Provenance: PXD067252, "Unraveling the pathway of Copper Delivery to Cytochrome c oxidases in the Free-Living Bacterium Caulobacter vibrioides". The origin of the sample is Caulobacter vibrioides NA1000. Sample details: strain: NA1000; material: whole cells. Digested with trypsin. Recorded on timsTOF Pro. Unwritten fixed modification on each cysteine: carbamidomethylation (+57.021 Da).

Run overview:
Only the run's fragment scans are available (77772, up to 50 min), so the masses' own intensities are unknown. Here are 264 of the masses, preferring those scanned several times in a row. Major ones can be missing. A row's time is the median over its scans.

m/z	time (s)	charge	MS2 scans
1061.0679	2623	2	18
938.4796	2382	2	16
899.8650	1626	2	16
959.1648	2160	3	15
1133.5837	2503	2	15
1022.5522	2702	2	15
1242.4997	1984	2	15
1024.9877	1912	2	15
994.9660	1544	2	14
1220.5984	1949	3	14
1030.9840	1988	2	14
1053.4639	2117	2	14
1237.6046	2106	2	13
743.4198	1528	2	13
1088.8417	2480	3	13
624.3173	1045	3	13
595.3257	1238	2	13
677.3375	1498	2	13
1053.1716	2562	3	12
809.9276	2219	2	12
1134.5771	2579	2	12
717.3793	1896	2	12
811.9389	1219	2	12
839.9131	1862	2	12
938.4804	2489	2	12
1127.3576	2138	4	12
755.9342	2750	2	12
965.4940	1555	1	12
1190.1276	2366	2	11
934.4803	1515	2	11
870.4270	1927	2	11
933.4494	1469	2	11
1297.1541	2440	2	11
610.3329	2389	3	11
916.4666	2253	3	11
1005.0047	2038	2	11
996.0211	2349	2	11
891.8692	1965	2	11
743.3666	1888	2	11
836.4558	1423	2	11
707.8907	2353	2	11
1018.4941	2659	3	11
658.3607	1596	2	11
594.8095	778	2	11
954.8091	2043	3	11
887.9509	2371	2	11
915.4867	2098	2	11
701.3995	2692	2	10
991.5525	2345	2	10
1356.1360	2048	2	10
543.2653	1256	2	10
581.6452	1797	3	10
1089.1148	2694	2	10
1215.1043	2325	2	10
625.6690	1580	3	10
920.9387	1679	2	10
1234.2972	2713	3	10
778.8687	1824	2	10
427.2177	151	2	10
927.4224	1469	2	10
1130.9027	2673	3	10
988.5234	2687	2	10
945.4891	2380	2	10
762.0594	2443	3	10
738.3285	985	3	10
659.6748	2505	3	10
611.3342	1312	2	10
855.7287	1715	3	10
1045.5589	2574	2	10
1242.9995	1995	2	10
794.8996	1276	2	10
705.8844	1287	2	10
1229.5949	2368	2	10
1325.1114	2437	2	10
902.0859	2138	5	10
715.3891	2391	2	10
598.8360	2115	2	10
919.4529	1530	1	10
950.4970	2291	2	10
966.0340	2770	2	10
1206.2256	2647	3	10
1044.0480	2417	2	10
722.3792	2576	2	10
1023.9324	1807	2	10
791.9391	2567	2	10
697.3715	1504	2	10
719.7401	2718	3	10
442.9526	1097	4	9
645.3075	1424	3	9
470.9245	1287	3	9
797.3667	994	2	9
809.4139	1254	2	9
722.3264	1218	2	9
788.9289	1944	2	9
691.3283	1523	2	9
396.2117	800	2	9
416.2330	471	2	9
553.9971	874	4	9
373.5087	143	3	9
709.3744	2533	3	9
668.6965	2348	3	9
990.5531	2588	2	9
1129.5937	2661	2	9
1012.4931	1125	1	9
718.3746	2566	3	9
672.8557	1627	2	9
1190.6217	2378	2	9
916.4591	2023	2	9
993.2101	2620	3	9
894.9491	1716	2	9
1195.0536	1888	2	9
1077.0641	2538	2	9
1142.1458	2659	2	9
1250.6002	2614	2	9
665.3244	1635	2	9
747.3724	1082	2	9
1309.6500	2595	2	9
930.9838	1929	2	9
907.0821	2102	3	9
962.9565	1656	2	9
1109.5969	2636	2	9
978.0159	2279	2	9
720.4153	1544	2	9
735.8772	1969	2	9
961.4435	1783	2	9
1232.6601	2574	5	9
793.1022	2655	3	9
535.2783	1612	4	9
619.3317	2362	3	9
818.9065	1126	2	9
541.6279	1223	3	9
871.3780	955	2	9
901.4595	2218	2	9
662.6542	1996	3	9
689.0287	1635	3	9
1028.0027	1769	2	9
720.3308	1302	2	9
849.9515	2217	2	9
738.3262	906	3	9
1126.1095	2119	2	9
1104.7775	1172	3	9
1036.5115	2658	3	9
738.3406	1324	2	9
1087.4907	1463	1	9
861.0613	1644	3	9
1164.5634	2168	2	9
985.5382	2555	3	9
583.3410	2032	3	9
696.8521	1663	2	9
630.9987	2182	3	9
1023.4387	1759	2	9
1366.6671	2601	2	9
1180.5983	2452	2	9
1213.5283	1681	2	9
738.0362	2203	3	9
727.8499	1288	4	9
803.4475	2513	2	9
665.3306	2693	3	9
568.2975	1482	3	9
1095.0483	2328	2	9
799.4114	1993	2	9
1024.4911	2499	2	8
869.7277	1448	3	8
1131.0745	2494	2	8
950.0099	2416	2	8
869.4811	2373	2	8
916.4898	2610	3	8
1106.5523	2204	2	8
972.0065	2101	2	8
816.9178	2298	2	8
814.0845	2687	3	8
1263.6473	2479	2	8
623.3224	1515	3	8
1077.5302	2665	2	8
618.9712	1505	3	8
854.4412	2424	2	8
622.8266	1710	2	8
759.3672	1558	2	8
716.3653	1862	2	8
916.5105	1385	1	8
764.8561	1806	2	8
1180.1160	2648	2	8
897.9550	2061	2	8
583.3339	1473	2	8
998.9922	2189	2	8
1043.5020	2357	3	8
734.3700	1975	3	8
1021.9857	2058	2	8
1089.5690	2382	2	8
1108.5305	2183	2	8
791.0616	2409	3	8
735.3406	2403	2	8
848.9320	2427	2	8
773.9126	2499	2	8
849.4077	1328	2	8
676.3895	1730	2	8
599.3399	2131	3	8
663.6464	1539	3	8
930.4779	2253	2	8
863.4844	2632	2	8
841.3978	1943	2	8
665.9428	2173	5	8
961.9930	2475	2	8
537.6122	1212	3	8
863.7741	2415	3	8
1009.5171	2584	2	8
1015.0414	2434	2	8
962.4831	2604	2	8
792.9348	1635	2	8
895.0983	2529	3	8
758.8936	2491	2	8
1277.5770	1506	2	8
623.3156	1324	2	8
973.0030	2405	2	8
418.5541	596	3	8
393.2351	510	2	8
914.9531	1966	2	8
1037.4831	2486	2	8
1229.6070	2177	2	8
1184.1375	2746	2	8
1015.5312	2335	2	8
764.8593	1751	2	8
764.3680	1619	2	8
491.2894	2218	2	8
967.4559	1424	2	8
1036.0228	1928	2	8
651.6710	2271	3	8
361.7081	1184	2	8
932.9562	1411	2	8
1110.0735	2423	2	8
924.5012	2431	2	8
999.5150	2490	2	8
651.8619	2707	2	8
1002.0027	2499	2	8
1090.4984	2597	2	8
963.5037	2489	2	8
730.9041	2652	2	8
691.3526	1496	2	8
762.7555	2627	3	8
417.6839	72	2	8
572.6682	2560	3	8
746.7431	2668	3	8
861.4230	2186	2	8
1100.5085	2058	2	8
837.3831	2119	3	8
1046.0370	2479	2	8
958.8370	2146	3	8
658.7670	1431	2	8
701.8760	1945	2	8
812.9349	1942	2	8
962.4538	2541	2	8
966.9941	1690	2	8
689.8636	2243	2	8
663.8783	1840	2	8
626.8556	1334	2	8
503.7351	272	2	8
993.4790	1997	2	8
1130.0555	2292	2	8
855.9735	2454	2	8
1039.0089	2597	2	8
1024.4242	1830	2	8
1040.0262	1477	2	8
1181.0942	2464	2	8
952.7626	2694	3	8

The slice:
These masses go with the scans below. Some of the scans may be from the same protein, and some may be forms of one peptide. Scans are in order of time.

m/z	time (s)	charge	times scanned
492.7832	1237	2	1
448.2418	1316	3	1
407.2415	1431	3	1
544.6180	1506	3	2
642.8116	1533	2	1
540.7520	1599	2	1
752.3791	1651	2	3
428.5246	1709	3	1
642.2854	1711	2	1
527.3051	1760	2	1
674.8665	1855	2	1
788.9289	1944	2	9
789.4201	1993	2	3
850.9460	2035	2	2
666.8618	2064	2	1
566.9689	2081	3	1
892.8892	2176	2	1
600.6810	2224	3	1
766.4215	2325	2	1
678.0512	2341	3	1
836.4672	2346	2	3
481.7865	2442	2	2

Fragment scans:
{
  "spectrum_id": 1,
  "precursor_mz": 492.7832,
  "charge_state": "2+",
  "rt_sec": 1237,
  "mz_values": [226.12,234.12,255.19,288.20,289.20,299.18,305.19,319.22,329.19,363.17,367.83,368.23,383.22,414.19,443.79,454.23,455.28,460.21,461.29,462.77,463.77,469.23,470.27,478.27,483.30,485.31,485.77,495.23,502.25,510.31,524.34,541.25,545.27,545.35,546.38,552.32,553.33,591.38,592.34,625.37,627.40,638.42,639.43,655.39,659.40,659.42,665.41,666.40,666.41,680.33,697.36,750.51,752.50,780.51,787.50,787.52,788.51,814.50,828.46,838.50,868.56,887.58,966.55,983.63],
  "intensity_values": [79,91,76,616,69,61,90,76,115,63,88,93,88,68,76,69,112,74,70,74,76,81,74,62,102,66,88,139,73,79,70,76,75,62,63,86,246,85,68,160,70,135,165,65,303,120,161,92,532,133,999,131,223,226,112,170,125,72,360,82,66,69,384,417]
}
Fragment ions: 288.20: y2+, 828.46: y7+, 697.36: b6+, 478.27: b4-NH3+, 680.33: b6-NH3+
Proposed peptides:
1) RPQLSDLR (75%)
Source protein: Replicative DNA helicase (CCNA_01737, A0A0H3C7A8), if the peptide is right

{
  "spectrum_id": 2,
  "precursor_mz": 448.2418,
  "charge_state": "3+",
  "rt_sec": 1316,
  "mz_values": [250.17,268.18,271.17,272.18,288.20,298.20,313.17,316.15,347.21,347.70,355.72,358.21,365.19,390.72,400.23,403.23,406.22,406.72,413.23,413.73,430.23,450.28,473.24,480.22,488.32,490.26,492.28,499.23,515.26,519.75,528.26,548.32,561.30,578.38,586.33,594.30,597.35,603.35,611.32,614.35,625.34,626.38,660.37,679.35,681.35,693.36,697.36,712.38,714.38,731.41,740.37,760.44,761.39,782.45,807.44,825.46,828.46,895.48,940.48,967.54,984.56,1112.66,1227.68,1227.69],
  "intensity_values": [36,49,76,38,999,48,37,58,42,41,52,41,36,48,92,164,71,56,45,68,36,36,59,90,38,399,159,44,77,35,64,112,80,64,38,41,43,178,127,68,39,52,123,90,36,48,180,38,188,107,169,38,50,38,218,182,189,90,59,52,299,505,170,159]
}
Fragment ions: 288.20: y2+, 403.23: y3+, 490.26: y4+, 603.35: y5+, 731.41: y6+, 828.46: y7+, 984.56: y8+, 1112.66: y9+, 1227.68: y10+, 515.26: b4+, 740.37: b6+, 940.48: b8+, 528.26: b9++, 271.17: y2-NH3+, 473.24: y4-NH3+, 714.38: y6-NH3+, 406.22: y7-NH3++, 967.54: y8-NH3+, 548.32: y9-NH3++, 594.30: b5-H2O+, 519.75: b9-NH3++, 400.23: internal DKR
Proposed peptides:
1) DDKRPQLSDLR (99%)
Source protein: Replicative DNA helicase (CCNA_01737, A0A0H3C7A8)

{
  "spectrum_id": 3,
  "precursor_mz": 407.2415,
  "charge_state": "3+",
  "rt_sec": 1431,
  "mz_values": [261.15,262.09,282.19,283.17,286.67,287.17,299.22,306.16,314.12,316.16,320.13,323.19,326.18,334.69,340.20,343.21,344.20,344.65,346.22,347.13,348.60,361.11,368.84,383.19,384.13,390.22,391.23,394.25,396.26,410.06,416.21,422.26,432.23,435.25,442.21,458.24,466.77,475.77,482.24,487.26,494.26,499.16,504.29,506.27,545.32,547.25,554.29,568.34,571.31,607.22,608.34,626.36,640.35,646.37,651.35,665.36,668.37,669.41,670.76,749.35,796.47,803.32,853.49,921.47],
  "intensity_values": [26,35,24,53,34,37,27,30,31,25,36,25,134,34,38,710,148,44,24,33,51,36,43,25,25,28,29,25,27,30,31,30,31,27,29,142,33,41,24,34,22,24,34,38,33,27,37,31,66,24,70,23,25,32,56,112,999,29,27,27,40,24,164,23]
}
Fragment ions: 343.21: y3+, 458.24: y4+, 668.37: y6+, 334.69: y6++, 796.47: y7+, 853.49: y8+, 475.77: y9++, 504.29: y10++, 326.18: y3-NH3+, 554.29: y5-NH3+, 651.35: y6-NH3+, 466.77: y9-H2O++, 283.17: internal PGK, 340.20: internal GPGK, 396.26: internal GKPL, 608.34: internal PGKPLD
Proposed peptides:
1) LVGPGKPLDPAR (99%)
Source protein: Homoserine O-acetyltransferase (metXA, B8GZZ0)

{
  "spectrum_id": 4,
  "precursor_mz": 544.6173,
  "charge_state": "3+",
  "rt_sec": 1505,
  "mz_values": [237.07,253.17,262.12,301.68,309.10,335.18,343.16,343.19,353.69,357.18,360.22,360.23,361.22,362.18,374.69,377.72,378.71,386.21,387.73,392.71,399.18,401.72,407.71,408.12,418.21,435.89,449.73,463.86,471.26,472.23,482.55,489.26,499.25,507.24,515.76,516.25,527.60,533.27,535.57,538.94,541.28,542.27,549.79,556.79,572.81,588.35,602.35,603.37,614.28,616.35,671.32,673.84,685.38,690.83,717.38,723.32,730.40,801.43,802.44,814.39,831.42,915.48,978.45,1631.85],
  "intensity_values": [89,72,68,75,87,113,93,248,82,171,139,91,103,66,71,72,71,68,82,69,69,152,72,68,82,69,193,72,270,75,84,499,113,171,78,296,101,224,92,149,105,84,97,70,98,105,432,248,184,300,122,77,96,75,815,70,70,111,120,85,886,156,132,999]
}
Fragment ions: 360.23: y4+, 489.26: y5+, 602.35: y6+, 301.68: y6++, 717.38: y7+, 831.42: y8+, 616.35: b5+, 730.40: b6+, 801.43: b7+, 915.48: b8+, 471.26: y5-H2O+, 814.39: y8-NH3+, 556.79: y11-NH3++, 357.18: b6-NH3++, 392.71: b7-NH3++, 449.73: b8-NH3++, 507.24: b9-NH3++, 588.35: a5+, 538.94: parent-NH3+++
Proposed peptides:
1) KMKDLNANDLEAAAK (50%)
2) KMKDLNANDIEAAAK (50%)
Leucine and isoleucine cannot be told apart here.
Source protein: Large ribosomal subunit protein uL11 (rplK, B8H0P4)

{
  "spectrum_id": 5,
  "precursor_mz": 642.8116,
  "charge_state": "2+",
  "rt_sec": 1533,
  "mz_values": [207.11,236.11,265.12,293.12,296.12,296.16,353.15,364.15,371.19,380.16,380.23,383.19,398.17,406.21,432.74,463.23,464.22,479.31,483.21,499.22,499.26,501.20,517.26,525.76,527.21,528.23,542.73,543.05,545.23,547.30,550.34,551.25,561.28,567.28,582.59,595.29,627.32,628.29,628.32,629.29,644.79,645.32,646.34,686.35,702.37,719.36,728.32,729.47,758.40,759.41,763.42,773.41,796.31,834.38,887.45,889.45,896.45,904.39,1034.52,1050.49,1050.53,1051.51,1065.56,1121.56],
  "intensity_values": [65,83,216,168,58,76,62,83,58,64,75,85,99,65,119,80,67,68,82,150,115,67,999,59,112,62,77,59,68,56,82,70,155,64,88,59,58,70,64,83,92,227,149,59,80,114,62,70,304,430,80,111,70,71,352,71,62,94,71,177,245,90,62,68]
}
Fragment ions: 517.26: y5+, 645.32: y6+, 758.40: y7+, 887.45: y8+, 1050.53: y9+, 525.76: y9++, 1121.56: y10+, 561.28: y10++, 398.17: b3+, 527.21: b4+, 499.26: y5-H2O+, 627.32: y6-H2O+, 628.29: y6-NH3+, 371.19: y7-NH3++, 380.16: b3-H2O+, 207.11: a2+, 499.22: a4+, 293.12: internal YE, 364.15: internal AYE
Proposed peptides:
1) YAYEIQPDGTK (99%)
Source protein: Replicative DNA helicase (CCNA_01737, A0A0H3C7A8)

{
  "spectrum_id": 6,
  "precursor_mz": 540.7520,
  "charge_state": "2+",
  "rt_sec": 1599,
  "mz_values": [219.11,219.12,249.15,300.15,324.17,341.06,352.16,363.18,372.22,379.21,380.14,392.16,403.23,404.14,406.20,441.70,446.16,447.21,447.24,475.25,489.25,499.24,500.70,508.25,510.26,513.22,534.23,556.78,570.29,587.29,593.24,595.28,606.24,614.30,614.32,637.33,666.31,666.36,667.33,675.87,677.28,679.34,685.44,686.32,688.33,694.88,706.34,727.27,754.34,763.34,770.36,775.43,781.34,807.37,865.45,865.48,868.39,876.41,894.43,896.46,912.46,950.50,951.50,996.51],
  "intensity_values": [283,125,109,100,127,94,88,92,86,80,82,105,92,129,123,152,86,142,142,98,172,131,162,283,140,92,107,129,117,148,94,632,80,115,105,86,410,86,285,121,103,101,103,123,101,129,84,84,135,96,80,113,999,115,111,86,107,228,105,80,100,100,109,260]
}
Fragment ions: 379.21: y3+, 508.25: y4+, 595.28: y5+, 666.31: y6+, 781.34: y7+, 894.43: y8+, 300.15: b3+, 763.34: y7-H2O+, 876.41: y8-H2O+
Proposed peptides:
1) GEIDASEFGR (99%)
Source protein: Replicative DNA helicase (CCNA_01737, A0A0H3C7A8)

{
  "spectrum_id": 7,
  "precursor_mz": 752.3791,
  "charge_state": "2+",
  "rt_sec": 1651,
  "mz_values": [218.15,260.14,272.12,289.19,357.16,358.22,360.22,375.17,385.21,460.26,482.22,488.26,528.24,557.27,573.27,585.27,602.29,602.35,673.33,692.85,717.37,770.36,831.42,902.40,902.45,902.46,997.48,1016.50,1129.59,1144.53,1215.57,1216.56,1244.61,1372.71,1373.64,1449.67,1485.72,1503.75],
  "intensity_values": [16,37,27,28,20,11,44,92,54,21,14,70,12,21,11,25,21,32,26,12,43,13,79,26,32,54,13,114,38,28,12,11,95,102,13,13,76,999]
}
Fragment ions: 218.15: y2+, 289.19: y3+, 360.22: y4+, 602.35: y6+, 717.37: y7+, 831.42: y8+, 902.46: y9+, 1016.50: y10+, 1129.59: y11+, 1244.61: y12+, 1372.71: y13+, 260.14: b2+, 375.17: b3+, 488.26: b4+, 602.29: b5+, 673.33: b6+, 902.40: b8+, 1144.53: b10+, 1215.57: b11+, 357.16: b3-H2O+, 585.27: b5-NH3+, 770.36: b7-NH3+, 997.48: b9-H2O+, 460.26: a4+, 1503.75: parent+, 272.12: internal EAA, 385.21: internal LEAA
Proposed peptides:
1) MKDLNANDLEAAAK (50%)
2) MKDLNANDIEAAAK (50%)
Leucine and isoleucine cannot be told apart here.
Source protein: Large ribosomal subunit protein uL11 (rplK, B8H0P4)

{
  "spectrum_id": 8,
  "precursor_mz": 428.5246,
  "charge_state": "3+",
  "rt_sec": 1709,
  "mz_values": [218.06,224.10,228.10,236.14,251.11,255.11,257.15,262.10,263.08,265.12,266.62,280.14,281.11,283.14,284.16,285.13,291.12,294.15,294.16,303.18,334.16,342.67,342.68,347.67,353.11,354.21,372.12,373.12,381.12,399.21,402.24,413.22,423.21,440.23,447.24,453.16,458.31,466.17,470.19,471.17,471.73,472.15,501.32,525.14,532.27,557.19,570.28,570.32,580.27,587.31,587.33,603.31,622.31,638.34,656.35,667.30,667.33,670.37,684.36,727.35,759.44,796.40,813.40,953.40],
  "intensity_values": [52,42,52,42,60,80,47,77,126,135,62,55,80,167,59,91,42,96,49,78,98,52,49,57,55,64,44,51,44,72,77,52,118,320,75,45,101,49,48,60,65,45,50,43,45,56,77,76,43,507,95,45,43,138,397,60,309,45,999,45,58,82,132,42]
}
Fragment ions: 303.18: y2+, 440.23: y3+, 587.31: y4+, 294.16: y4++, 684.36: y5+, 342.68: y5++, 813.40: y6+, 471.17: b3+, 423.21: y3-NH3+, 570.28: y4-NH3+, 667.33: y5-NH3+, 334.16: y5-NH3++, 453.16: b3-H2O+, 285.13: internal FH
Proposed peptides:
1) CFYEPFHQR (99%)
Source protein: Replicative DNA helicase (CCNA_01737, A0A0H3C7A8)

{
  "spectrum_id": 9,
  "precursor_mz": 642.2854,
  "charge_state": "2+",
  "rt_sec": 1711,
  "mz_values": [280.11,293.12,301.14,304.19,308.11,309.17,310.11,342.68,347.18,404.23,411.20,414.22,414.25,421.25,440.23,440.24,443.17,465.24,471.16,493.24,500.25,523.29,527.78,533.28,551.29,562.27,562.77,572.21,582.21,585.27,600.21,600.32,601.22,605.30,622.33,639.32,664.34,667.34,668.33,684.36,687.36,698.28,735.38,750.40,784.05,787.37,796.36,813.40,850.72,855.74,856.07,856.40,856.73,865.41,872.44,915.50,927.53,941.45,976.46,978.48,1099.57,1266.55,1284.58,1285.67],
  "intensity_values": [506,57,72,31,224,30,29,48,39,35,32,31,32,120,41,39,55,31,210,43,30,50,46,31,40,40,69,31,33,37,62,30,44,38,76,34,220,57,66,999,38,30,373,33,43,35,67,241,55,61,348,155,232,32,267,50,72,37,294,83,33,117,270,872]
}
Same neutral mass as scan 8, at another charge and at about the same time. Recurring here: scan 8's b3+, y3+, y5+, y5++ and y6+.
Fragment ions: 440.23: y3+, 684.36: y5+, 342.68: y5++, 813.40: y6+, 976.46: y7+, 562.27: y8++, 308.11: b2+, 471.16: b3+, 600.21: b4+, 667.34: y5-NH3+, 796.36: y6-NH3+, 582.21: b4-H2O+, 280.11: a2+, 443.17: a3+, 572.21: a4+
Proposed peptides:
1) CFYEPFHQR (99%)
Source protein: Replicative DNA helicase (CCNA_01737, A0A0H3C7A8)

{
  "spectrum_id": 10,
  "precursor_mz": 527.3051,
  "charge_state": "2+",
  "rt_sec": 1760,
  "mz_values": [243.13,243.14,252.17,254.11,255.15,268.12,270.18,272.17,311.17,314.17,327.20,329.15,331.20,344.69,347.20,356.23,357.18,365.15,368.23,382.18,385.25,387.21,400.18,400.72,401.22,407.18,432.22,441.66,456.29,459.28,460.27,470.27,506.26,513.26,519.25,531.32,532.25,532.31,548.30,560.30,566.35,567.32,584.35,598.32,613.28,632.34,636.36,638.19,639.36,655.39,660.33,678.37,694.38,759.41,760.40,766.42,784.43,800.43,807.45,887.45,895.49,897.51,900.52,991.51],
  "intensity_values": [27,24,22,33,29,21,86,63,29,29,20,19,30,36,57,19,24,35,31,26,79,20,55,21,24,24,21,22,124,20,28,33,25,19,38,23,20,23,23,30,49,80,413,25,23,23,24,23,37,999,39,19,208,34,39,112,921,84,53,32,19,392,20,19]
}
Fragment ions: 272.17: y2+, 385.25: y3+, 456.29: y4+, 584.35: y5+, 655.39: y6+, 784.43: y7+, 897.51: y8+, 270.18: b3+, 470.27: b5+, 598.32: b6+, 255.15: y2-NH3+, 368.23: y3-NH3+, 567.32: y5-NH3+, 766.42: y7-H2O+, 252.17: b3-H2O+, 314.17: internal IEA, 329.15: internal EAQ, 400.18: internal EAQA
Proposed peptides:
1) GVIEAQALPR (99%)
Source protein: Cell division protein FtsX (ftsX, A0A0H3C8Q6)

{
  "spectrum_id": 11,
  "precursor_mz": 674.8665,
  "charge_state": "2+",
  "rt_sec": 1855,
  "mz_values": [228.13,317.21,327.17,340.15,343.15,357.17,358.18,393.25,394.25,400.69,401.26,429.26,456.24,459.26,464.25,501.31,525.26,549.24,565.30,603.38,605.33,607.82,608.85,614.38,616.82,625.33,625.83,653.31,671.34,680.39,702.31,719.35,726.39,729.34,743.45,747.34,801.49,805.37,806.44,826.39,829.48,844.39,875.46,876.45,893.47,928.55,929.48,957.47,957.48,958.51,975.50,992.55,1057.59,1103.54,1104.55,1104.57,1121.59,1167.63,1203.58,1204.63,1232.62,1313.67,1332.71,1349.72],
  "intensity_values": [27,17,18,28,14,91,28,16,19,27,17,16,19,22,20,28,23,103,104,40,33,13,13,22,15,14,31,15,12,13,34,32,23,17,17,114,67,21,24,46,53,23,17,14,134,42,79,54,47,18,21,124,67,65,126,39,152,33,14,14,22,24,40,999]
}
Fragment ions: 317.21: y3+, 464.25: y4+, 565.30: y5+, 806.44: y7+, 893.47: y8+, 992.55: y9+, 1121.59: y10+, 625.33: y11++, 228.13: b2+, 357.17: b3+, 456.24: b4+, 671.34: b6+, 829.48: y8-CH4SO+, 875.46: y8-H2O+, 876.45: y8-NH3+, 1057.59: y10-CH4SO+, 1104.57: y10-NH3+, 1232.62: y11-NH3+, 616.82: y11-NH3++, 340.15: b3-NH3+, 525.26: b5-H2O+
Proposed peptides:
1) VQEVSQITM[+15.9949]GLK (90%)
Source protein: Replicative DNA helicase (CCNA_01737, A0A0H3C7A8)

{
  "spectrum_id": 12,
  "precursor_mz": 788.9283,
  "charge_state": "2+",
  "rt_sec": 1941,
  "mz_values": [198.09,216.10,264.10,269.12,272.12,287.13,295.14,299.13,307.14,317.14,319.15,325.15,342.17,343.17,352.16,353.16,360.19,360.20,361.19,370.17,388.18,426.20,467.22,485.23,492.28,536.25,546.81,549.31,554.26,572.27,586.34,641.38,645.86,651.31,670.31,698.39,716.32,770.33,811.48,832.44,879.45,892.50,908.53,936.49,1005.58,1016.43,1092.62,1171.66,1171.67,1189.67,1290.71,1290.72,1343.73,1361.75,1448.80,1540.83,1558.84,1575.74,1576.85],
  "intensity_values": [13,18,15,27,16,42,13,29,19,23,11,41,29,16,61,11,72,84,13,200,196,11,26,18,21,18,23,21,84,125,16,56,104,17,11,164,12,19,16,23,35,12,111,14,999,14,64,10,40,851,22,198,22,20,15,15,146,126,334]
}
Fragment ions: 360.20: y3+, 641.38: y6+, 698.39: y7+, 811.48: y8+, 908.53: y9+, 1005.58: y10+, 1092.62: y11+, 546.81: y11++, 1189.67: y12+, 1290.71: y13+, 645.86: y13++, 1361.75: y14+, 1448.80: y15+, 216.10: b3+, 287.13: b4+, 388.18: b5+, 485.23: b6+, 572.27: b7+, 879.45: b10+, 936.49: b11+, 343.17: y3-NH3+, 1171.66: y12-H2O+, 586.34: y12-H2O++, 1343.73: y14-H2O+, 198.09: b3-H2O+, 269.12: b4-H2O+, 370.17: b5-H2O+, 467.22: b6-H2O+, 554.26: b7-H2O+, 651.31: b8-H2O+, 360.19: a5+, 1576.85: parent+, 317.14: internal GSAT, 492.28: internal PSPPI, 549.31: internal PSPPIG
Proposed peptides:
1) AGSATPSPPIGPALGQR (99%)
Source protein: Large ribosomal subunit protein uL11 (rplK, B8H0P4)

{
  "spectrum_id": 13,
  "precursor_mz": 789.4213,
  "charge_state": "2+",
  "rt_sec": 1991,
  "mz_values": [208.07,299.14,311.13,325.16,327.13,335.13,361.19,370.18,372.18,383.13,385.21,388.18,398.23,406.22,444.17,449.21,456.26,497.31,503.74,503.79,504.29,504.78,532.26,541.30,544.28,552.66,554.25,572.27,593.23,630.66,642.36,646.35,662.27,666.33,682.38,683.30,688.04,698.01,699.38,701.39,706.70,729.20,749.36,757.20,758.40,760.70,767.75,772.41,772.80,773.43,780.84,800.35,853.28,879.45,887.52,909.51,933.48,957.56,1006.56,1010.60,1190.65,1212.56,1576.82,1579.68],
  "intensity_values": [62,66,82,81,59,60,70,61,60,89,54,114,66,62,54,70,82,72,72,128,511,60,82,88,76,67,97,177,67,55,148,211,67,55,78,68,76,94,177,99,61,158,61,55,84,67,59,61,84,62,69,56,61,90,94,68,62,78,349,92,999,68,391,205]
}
Relative to scan 12, this peptide measures about 0.99 Da heavier. The peaks in common include that scan's b5+, b7+ and b10+. Moved by the same mass: scan 12's y6+ to 642.36, y7+ to 699.38, y9+ to 909.51, y10+ to 1006.56, y12+ to 1190.65.
Fragment ions: 642.36: y6+, 699.38: y7+, 909.51: y9+, 1006.56: y10+, 503.79: y10++, 1190.65: y12+, 646.35: y13++, 388.18: b5+, 572.27: b7+, 879.45: b10+, 456.26: y4-H2O+, 370.18: b5-H2O+, 554.25: b7-H2O+
Proposed peptides:
1) AGSATPSPPIGPALGQ[+0.9840]R (85%)
Source protein: Large ribosomal subunit protein uL11 (rplK, B8H0P4)

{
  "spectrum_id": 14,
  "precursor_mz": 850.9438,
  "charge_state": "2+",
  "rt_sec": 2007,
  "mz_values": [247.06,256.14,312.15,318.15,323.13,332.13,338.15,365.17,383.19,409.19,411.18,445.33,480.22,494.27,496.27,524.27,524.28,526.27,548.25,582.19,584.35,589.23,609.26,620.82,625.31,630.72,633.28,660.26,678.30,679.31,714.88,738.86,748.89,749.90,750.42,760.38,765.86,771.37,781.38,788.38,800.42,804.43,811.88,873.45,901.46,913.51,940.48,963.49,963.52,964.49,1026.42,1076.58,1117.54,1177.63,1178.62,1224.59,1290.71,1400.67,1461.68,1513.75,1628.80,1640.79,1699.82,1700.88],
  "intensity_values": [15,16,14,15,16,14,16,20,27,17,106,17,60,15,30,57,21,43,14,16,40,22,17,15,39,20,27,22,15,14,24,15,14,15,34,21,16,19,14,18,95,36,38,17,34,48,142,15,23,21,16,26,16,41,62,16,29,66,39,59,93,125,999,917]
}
Fragment ions: 584.35: y5+, 800.42: y7+, 913.51: y8+, 1076.58: y9+, 1177.63: y10+, 1290.71: y11+, 749.90: y13++, 411.18: b4+, 524.27: b5+, 625.31: b6+, 788.38: b7+, 901.46: b8+, 1117.54: b10+, 383.19: a4+, 496.27: a5+, 1700.88: parent+
Proposed peptides:
1) MAAHITYLSEPALQR (90%)
Source protein: Homoserine O-acetyltransferase (metXA, B8GZZ0)

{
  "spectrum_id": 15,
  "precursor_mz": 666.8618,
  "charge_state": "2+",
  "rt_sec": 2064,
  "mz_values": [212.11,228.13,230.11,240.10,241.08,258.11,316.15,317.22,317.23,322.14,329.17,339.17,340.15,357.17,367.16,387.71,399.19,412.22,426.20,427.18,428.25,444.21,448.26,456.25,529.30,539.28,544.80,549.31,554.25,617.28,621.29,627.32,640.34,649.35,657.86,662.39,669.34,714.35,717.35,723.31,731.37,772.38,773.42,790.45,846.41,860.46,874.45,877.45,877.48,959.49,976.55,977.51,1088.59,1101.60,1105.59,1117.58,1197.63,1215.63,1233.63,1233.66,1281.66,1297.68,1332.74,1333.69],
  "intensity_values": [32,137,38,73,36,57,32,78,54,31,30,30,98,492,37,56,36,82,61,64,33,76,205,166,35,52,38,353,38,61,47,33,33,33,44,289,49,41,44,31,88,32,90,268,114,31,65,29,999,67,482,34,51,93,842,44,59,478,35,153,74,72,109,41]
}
Relative to scan 11, the neutral mass is about 16.01 Da lighter. Recurring here: scan 11's b2+, b3+, b4+ and y3+. Moved by the same mass: that scan's y8+ to 877.48, y9+ to 976.55, y10+ to 1105.59.
Fragment ions: 317.22: y3+, 448.26: y4+, 549.31: y5+, 662.39: y6+, 790.45: y7+, 877.48: y8+, 976.55: y9+, 1105.59: y10+, 1233.66: y11+, 228.13: b2+, 357.17: b3+, 456.25: b4+, 773.42: y7-NH3+, 860.46: y8-NH3+, 1215.63: y11-H2O+, 339.17: b3-H2O+, 340.15: b3-NH3+, 428.25: a4+, 657.86: parent-H2O++, 230.11: internal QE-CO, 240.10: internal QE-H2O, 258.11: internal QE, 444.21: internal QEVS
Proposed peptides:
1) VQEVSQITMGLK (99%)
Source protein: Replicative DNA helicase (CCNA_01737, A0A0H3C7A8)

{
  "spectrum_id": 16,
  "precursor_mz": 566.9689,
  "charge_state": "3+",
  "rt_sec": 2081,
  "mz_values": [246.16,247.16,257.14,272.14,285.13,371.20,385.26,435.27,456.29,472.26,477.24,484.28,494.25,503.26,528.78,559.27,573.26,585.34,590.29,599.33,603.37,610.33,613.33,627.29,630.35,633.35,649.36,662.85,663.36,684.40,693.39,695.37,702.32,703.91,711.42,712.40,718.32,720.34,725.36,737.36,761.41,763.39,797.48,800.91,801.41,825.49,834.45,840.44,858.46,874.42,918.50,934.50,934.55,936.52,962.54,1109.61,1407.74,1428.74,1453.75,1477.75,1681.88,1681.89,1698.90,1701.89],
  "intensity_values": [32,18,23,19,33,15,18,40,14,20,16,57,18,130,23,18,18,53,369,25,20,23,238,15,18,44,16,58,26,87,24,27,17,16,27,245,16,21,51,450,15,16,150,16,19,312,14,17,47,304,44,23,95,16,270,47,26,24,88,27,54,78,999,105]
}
Fragment ions: 246.16: y2+, 503.26: y5+, 590.29: y6+, 737.36: y7+, 874.42: y8+, 494.25: y9++, 272.14: b2+, 371.20: b3+, 484.28: b4+, 613.33: b5+, 712.40: b6+, 825.49: b7+, 962.54: b8+, 1109.61: b9+, 662.85: b12++, 1453.75: b13+, 573.26: y6-NH3+, 720.34: y7-NH3+, 763.39: y14-NH3++, 695.37: b6-NH3+, 585.34: a5+, 684.40: a6+, 934.55: a8+, 1698.90: parent+, 285.13: internal HF
Proposed peptides:
1) RDVIEVLHFSGAEAR (99%)
Source protein: Cell division protein FtsX (ftsX, A0A0H3C8Q6)

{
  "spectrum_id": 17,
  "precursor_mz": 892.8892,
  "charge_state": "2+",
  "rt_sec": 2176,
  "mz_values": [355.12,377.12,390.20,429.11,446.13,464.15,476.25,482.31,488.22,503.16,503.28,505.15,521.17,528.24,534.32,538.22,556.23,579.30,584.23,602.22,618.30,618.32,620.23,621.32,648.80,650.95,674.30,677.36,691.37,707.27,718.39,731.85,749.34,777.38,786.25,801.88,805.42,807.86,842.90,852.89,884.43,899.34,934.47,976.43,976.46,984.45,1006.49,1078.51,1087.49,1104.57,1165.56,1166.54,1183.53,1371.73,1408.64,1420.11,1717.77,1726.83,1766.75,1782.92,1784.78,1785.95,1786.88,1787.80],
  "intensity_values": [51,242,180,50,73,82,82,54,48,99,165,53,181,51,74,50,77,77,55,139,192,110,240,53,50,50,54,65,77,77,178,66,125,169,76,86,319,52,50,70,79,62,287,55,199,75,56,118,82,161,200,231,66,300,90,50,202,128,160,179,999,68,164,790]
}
Fragment ions: 390.20: y3+, 503.28: y4+, 618.30: y5+, 749.34: y6+, 1078.51: y9+, 1165.56: y10+, 1408.64: y13+, 377.12: b4+, 464.15: b5+, 521.17: b6+, 620.23: b7+, 707.27: b8+, 446.13: b5-H2O+, 503.16: b6-H2O+, 602.22: b7-H2O+, 1784.78: parent+
Proposed peptides:
1) DGGM[+15.9949]SGVSTDLMDLDQK (99%)
Source protein: Replicative DNA helicase (CCNA_01737, A0A0H3C7A8)

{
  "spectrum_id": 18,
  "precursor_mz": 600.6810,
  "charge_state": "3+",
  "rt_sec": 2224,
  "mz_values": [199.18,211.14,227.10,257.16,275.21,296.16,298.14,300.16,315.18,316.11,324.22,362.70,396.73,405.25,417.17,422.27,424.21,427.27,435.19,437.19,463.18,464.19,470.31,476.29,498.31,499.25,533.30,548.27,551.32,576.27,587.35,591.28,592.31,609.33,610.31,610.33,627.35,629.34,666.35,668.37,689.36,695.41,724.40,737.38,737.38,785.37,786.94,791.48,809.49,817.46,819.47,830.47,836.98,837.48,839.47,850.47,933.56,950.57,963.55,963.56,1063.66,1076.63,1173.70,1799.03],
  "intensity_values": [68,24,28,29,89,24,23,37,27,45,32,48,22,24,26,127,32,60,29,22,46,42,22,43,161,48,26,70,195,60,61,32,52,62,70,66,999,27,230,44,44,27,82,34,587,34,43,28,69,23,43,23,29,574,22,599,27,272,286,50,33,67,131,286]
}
Fragment ions: 275.21: y2+, 422.27: y3+, 551.32: y4+, 666.35: y5+, 737.38: y6+, 850.47: y7+, 963.55: y8+, 1076.63: y9+, 1173.70: y10+, 587.35: y10++, 427.27: b4+, 498.31: b5+, 627.35: b6+, 724.40: b7+, 362.70: b7++, 837.48: b8+, 950.57: b9+, 1063.66: b10+, 405.25: y3-NH3+, 609.33: b6-H2O+, 610.31: b6-NH3+, 819.47: b8-H2O+, 933.56: b9-NH3+, 470.31: a5+, 809.49: a8+, 211.14: internal PI, 298.14: internal AEP, 300.16: internal LAD, 316.11: internal ADE
Proposed peptides:
1) KGQLAEPILLADEFKK (99%)
Source protein: Replicative DNA helicase (CCNA_01737, A0A0H3C7A8)

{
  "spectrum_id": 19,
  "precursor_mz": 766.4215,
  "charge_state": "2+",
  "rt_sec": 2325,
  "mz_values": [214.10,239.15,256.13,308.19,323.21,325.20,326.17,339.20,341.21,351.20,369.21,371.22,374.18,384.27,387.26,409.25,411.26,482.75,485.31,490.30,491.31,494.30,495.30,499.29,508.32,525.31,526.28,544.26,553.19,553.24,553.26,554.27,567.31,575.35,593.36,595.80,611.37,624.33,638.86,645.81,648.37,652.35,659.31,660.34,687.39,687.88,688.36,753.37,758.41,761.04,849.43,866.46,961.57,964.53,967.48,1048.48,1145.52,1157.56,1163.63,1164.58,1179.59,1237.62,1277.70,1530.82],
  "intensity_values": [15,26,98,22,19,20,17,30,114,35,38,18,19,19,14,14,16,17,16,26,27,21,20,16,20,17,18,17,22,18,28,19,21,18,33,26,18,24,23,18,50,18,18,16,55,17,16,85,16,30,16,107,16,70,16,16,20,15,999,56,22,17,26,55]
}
Fragment ions: 553.26: y4+, 753.37: y6+, 866.46: y7+, 1163.63: y10+, 638.86: y11++, 687.39: y12++, 256.13: b3+, 369.21: b4+, 567.31: b6+, 849.43: y7-NH3+, 351.20: b4-H2O+, 648.37: b7-H2O+, 961.57: b10-H2O+, 341.21: a4+, 409.25: internal TPLP, 411.26: internal LPTV, 508.32: internal PLPTV
Proposed peptides:
1) GTPLPTVITVYQDK (99%)
Source protein: Large ribosomal subunit protein uL11 (rplK, B8H0P4)

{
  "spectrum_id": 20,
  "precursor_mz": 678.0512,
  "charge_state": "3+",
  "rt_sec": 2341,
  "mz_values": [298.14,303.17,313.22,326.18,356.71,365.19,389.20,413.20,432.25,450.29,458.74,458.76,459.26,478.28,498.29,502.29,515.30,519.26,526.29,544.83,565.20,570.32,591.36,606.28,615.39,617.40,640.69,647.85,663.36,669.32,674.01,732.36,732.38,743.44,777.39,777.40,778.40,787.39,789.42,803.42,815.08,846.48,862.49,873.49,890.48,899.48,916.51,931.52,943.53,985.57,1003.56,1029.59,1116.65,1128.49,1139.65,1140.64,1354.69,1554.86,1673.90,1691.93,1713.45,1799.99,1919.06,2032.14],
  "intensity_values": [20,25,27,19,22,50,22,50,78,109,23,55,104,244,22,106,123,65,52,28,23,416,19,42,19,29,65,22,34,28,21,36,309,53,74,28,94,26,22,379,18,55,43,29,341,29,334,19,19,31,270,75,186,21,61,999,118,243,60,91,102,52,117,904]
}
Fragment ions: 519.26: y5+, 732.38: y7+, 803.42: y8+, 916.51: y9+, 458.76: y9++, 1029.59: y10+, 515.30: y10++, 1554.86: y15+, 1691.93: y16+, 846.48: y16++, 931.52: y18++, 1919.06: y19+, 478.28: b5+, 777.39: b8+, 389.20: b8++, 890.48: b9+, 1003.56: b10+, 502.29: b10++, 1116.65: b11+, 943.53: b19++, 899.48: y9-NH3+, 1673.90: y16-H2O+, 450.29: a5+, 862.49: a9+, 2032.14: parent+, 365.19: internal GGLH, 413.20: internal PSDL, 526.29: internal PSDLI
Proposed peptides:
1) IGGLHPSDLIILAGRPSMGK (99%)
Source protein: Replicative DNA helicase (CCNA_01737, A0A0H3C7A8)

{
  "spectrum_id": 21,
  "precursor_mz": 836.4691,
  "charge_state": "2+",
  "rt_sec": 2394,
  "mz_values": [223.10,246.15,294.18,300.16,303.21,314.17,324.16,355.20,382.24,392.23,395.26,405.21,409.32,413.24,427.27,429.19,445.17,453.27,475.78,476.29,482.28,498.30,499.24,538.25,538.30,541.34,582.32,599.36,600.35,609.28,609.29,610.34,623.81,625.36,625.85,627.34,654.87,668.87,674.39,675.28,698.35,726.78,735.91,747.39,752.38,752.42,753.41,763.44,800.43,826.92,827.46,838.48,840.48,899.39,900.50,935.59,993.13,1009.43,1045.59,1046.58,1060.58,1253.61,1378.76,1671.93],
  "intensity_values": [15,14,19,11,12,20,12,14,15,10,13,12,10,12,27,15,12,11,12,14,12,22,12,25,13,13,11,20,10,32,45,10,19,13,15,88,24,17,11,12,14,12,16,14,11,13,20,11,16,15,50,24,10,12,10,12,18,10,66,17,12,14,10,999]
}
Against scan 18, the neutral mass is about 128.10 Da lighter. The peaks in common include scan 18's b4+, b5+ and b6+. Shifted by that mass: scan 18's y3+ to 294.18 (y2+ here), y5+ to 538.25 (y4+ here), y6+ to 609.29 (y5+ here), y10+ to 1045.59 (y9+ here).
Fragment ions: 294.18: y2+, 538.25: y4+, 609.29: y5+, 1045.59: y9+, 427.27: b4+, 498.30: b5+, 627.34: b6+, 475.78: b9++, 625.36: b12++, 1378.76: b13+, 405.21: y3-H2O+, 827.46: parent-H2O++, 1671.93: parent+, 476.29: b9++ isotope
Proposed peptides:
1) KGQLAEPILLADEFK (99%)
Source protein: Replicative DNA helicase (CCNA_01737, A0A0H3C7A8)

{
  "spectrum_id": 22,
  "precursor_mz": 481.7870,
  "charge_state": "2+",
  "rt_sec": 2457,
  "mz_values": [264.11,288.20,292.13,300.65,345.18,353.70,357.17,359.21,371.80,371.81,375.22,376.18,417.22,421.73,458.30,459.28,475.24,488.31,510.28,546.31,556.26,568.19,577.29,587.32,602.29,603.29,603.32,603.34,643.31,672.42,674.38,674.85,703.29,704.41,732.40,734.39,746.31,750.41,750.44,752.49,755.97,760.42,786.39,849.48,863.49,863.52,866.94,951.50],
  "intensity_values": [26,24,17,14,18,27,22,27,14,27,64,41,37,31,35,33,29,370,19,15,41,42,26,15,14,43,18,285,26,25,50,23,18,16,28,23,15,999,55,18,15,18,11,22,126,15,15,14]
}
Fragment ions: 288.20: y2+, 488.31: y4+, 603.34: y5+, 750.41: y6+, 863.49: y7+, 732.40: y6-H2O+, 376.18: internal IFD
Proposed peptides:
1) VIFDLSLR (99%)
Source protein: Replicative DNA helicase (CCNA_01737, A0A0H3C7A8)

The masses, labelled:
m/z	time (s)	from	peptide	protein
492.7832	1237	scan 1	RPQLSDLR (uncertain)	Replicative DNA helicase (A0A0H3C7A8), if the peptide is right
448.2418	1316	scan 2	DDKRPQLSDLR	Replicative DNA helicase (A0A0H3C7A8)
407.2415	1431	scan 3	LVGPGKPLDPAR	metXA
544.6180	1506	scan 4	KMKDLNANDLEAAAK (I or L uncertain)	rplK
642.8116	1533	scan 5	YAYEIQPDGTK	Replicative DNA helicase (A0A0H3C7A8)
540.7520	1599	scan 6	GEIDASEFGR	Replicative DNA helicase (A0A0H3C7A8)
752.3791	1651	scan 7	MKDLNANDLEAAAK (I or L uncertain)	rplK
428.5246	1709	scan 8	CFYEPFHQR	Replicative DNA helicase (A0A0H3C7A8)
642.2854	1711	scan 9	CFYEPFHQR	Replicative DNA helicase (A0A0H3C7A8)
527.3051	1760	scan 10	GVIEAQALPR	ftsX
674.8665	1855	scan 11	VQEVSQITM[+15.9949]GLK	Replicative DNA helicase (A0A0H3C7A8)
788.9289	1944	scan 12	AGSATPSPPIGPALGQR	rplK
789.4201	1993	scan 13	AGSATPSPPIGPALGQ[+0.9840]R	rplK
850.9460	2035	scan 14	MAAHITYLSEPALQR	metXA
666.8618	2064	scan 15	VQEVSQITMGLK	Replicative DNA helicase (A0A0H3C7A8)
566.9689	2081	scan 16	RDVIEVLHFSGAEAR	ftsX
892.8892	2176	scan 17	DGGM[+15.9949]SGVSTDLMDLDQK	Replicative DNA helicase (A0A0H3C7A8)
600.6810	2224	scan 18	KGQLAEPILLADEFKK	Replicative DNA helicase (A0A0H3C7A8)
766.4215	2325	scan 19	GTPLPTVITVYQDK	rplK
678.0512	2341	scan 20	IGGLHPSDLIILAGRPSMGK	Replicative DNA helicase (A0A0H3C7A8)
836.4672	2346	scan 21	KGQLAEPILLADEFK	Replicative DNA helicase (A0A0H3C7A8)
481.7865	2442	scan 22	VIFDLSLR	Replicative DNA helicase (A0A0H3C7A8)

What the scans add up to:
- Scans 2, 5, 6, 8, 9, 11, 15, 17, 18, 20, 21 and 22: 10 peptides of Replicative DNA helicase (CCNA_01737, A0A0H3C7A8). These scans cover residues 56-64, 75-90, 122-129, 198-234, 249-259, 298-307, 369-380 and 404-414 of its 507 residues. Scan 1 may belong here too.
- Scans 3 and 14: 2 peptides of Homoserine O-acetyltransferase (metXA, B8GZZ0). These scans cover residues 80-91 and 226-240 of its 382 residues.
- Scans 4, 7, 12, 13 and 19: 4 peptides of Large ribosomal subunit protein uL11 (rplK, B8H0P4). These scans cover residues 15-31, 52-65 and 113-127 of its 143 residues.
- Scans 10 and 16: 2 peptides of Cell division protein FtsX (ftsX, A0A0H3C8Q6). These scans cover residues 90-99 and 201-215 of its 297 residues.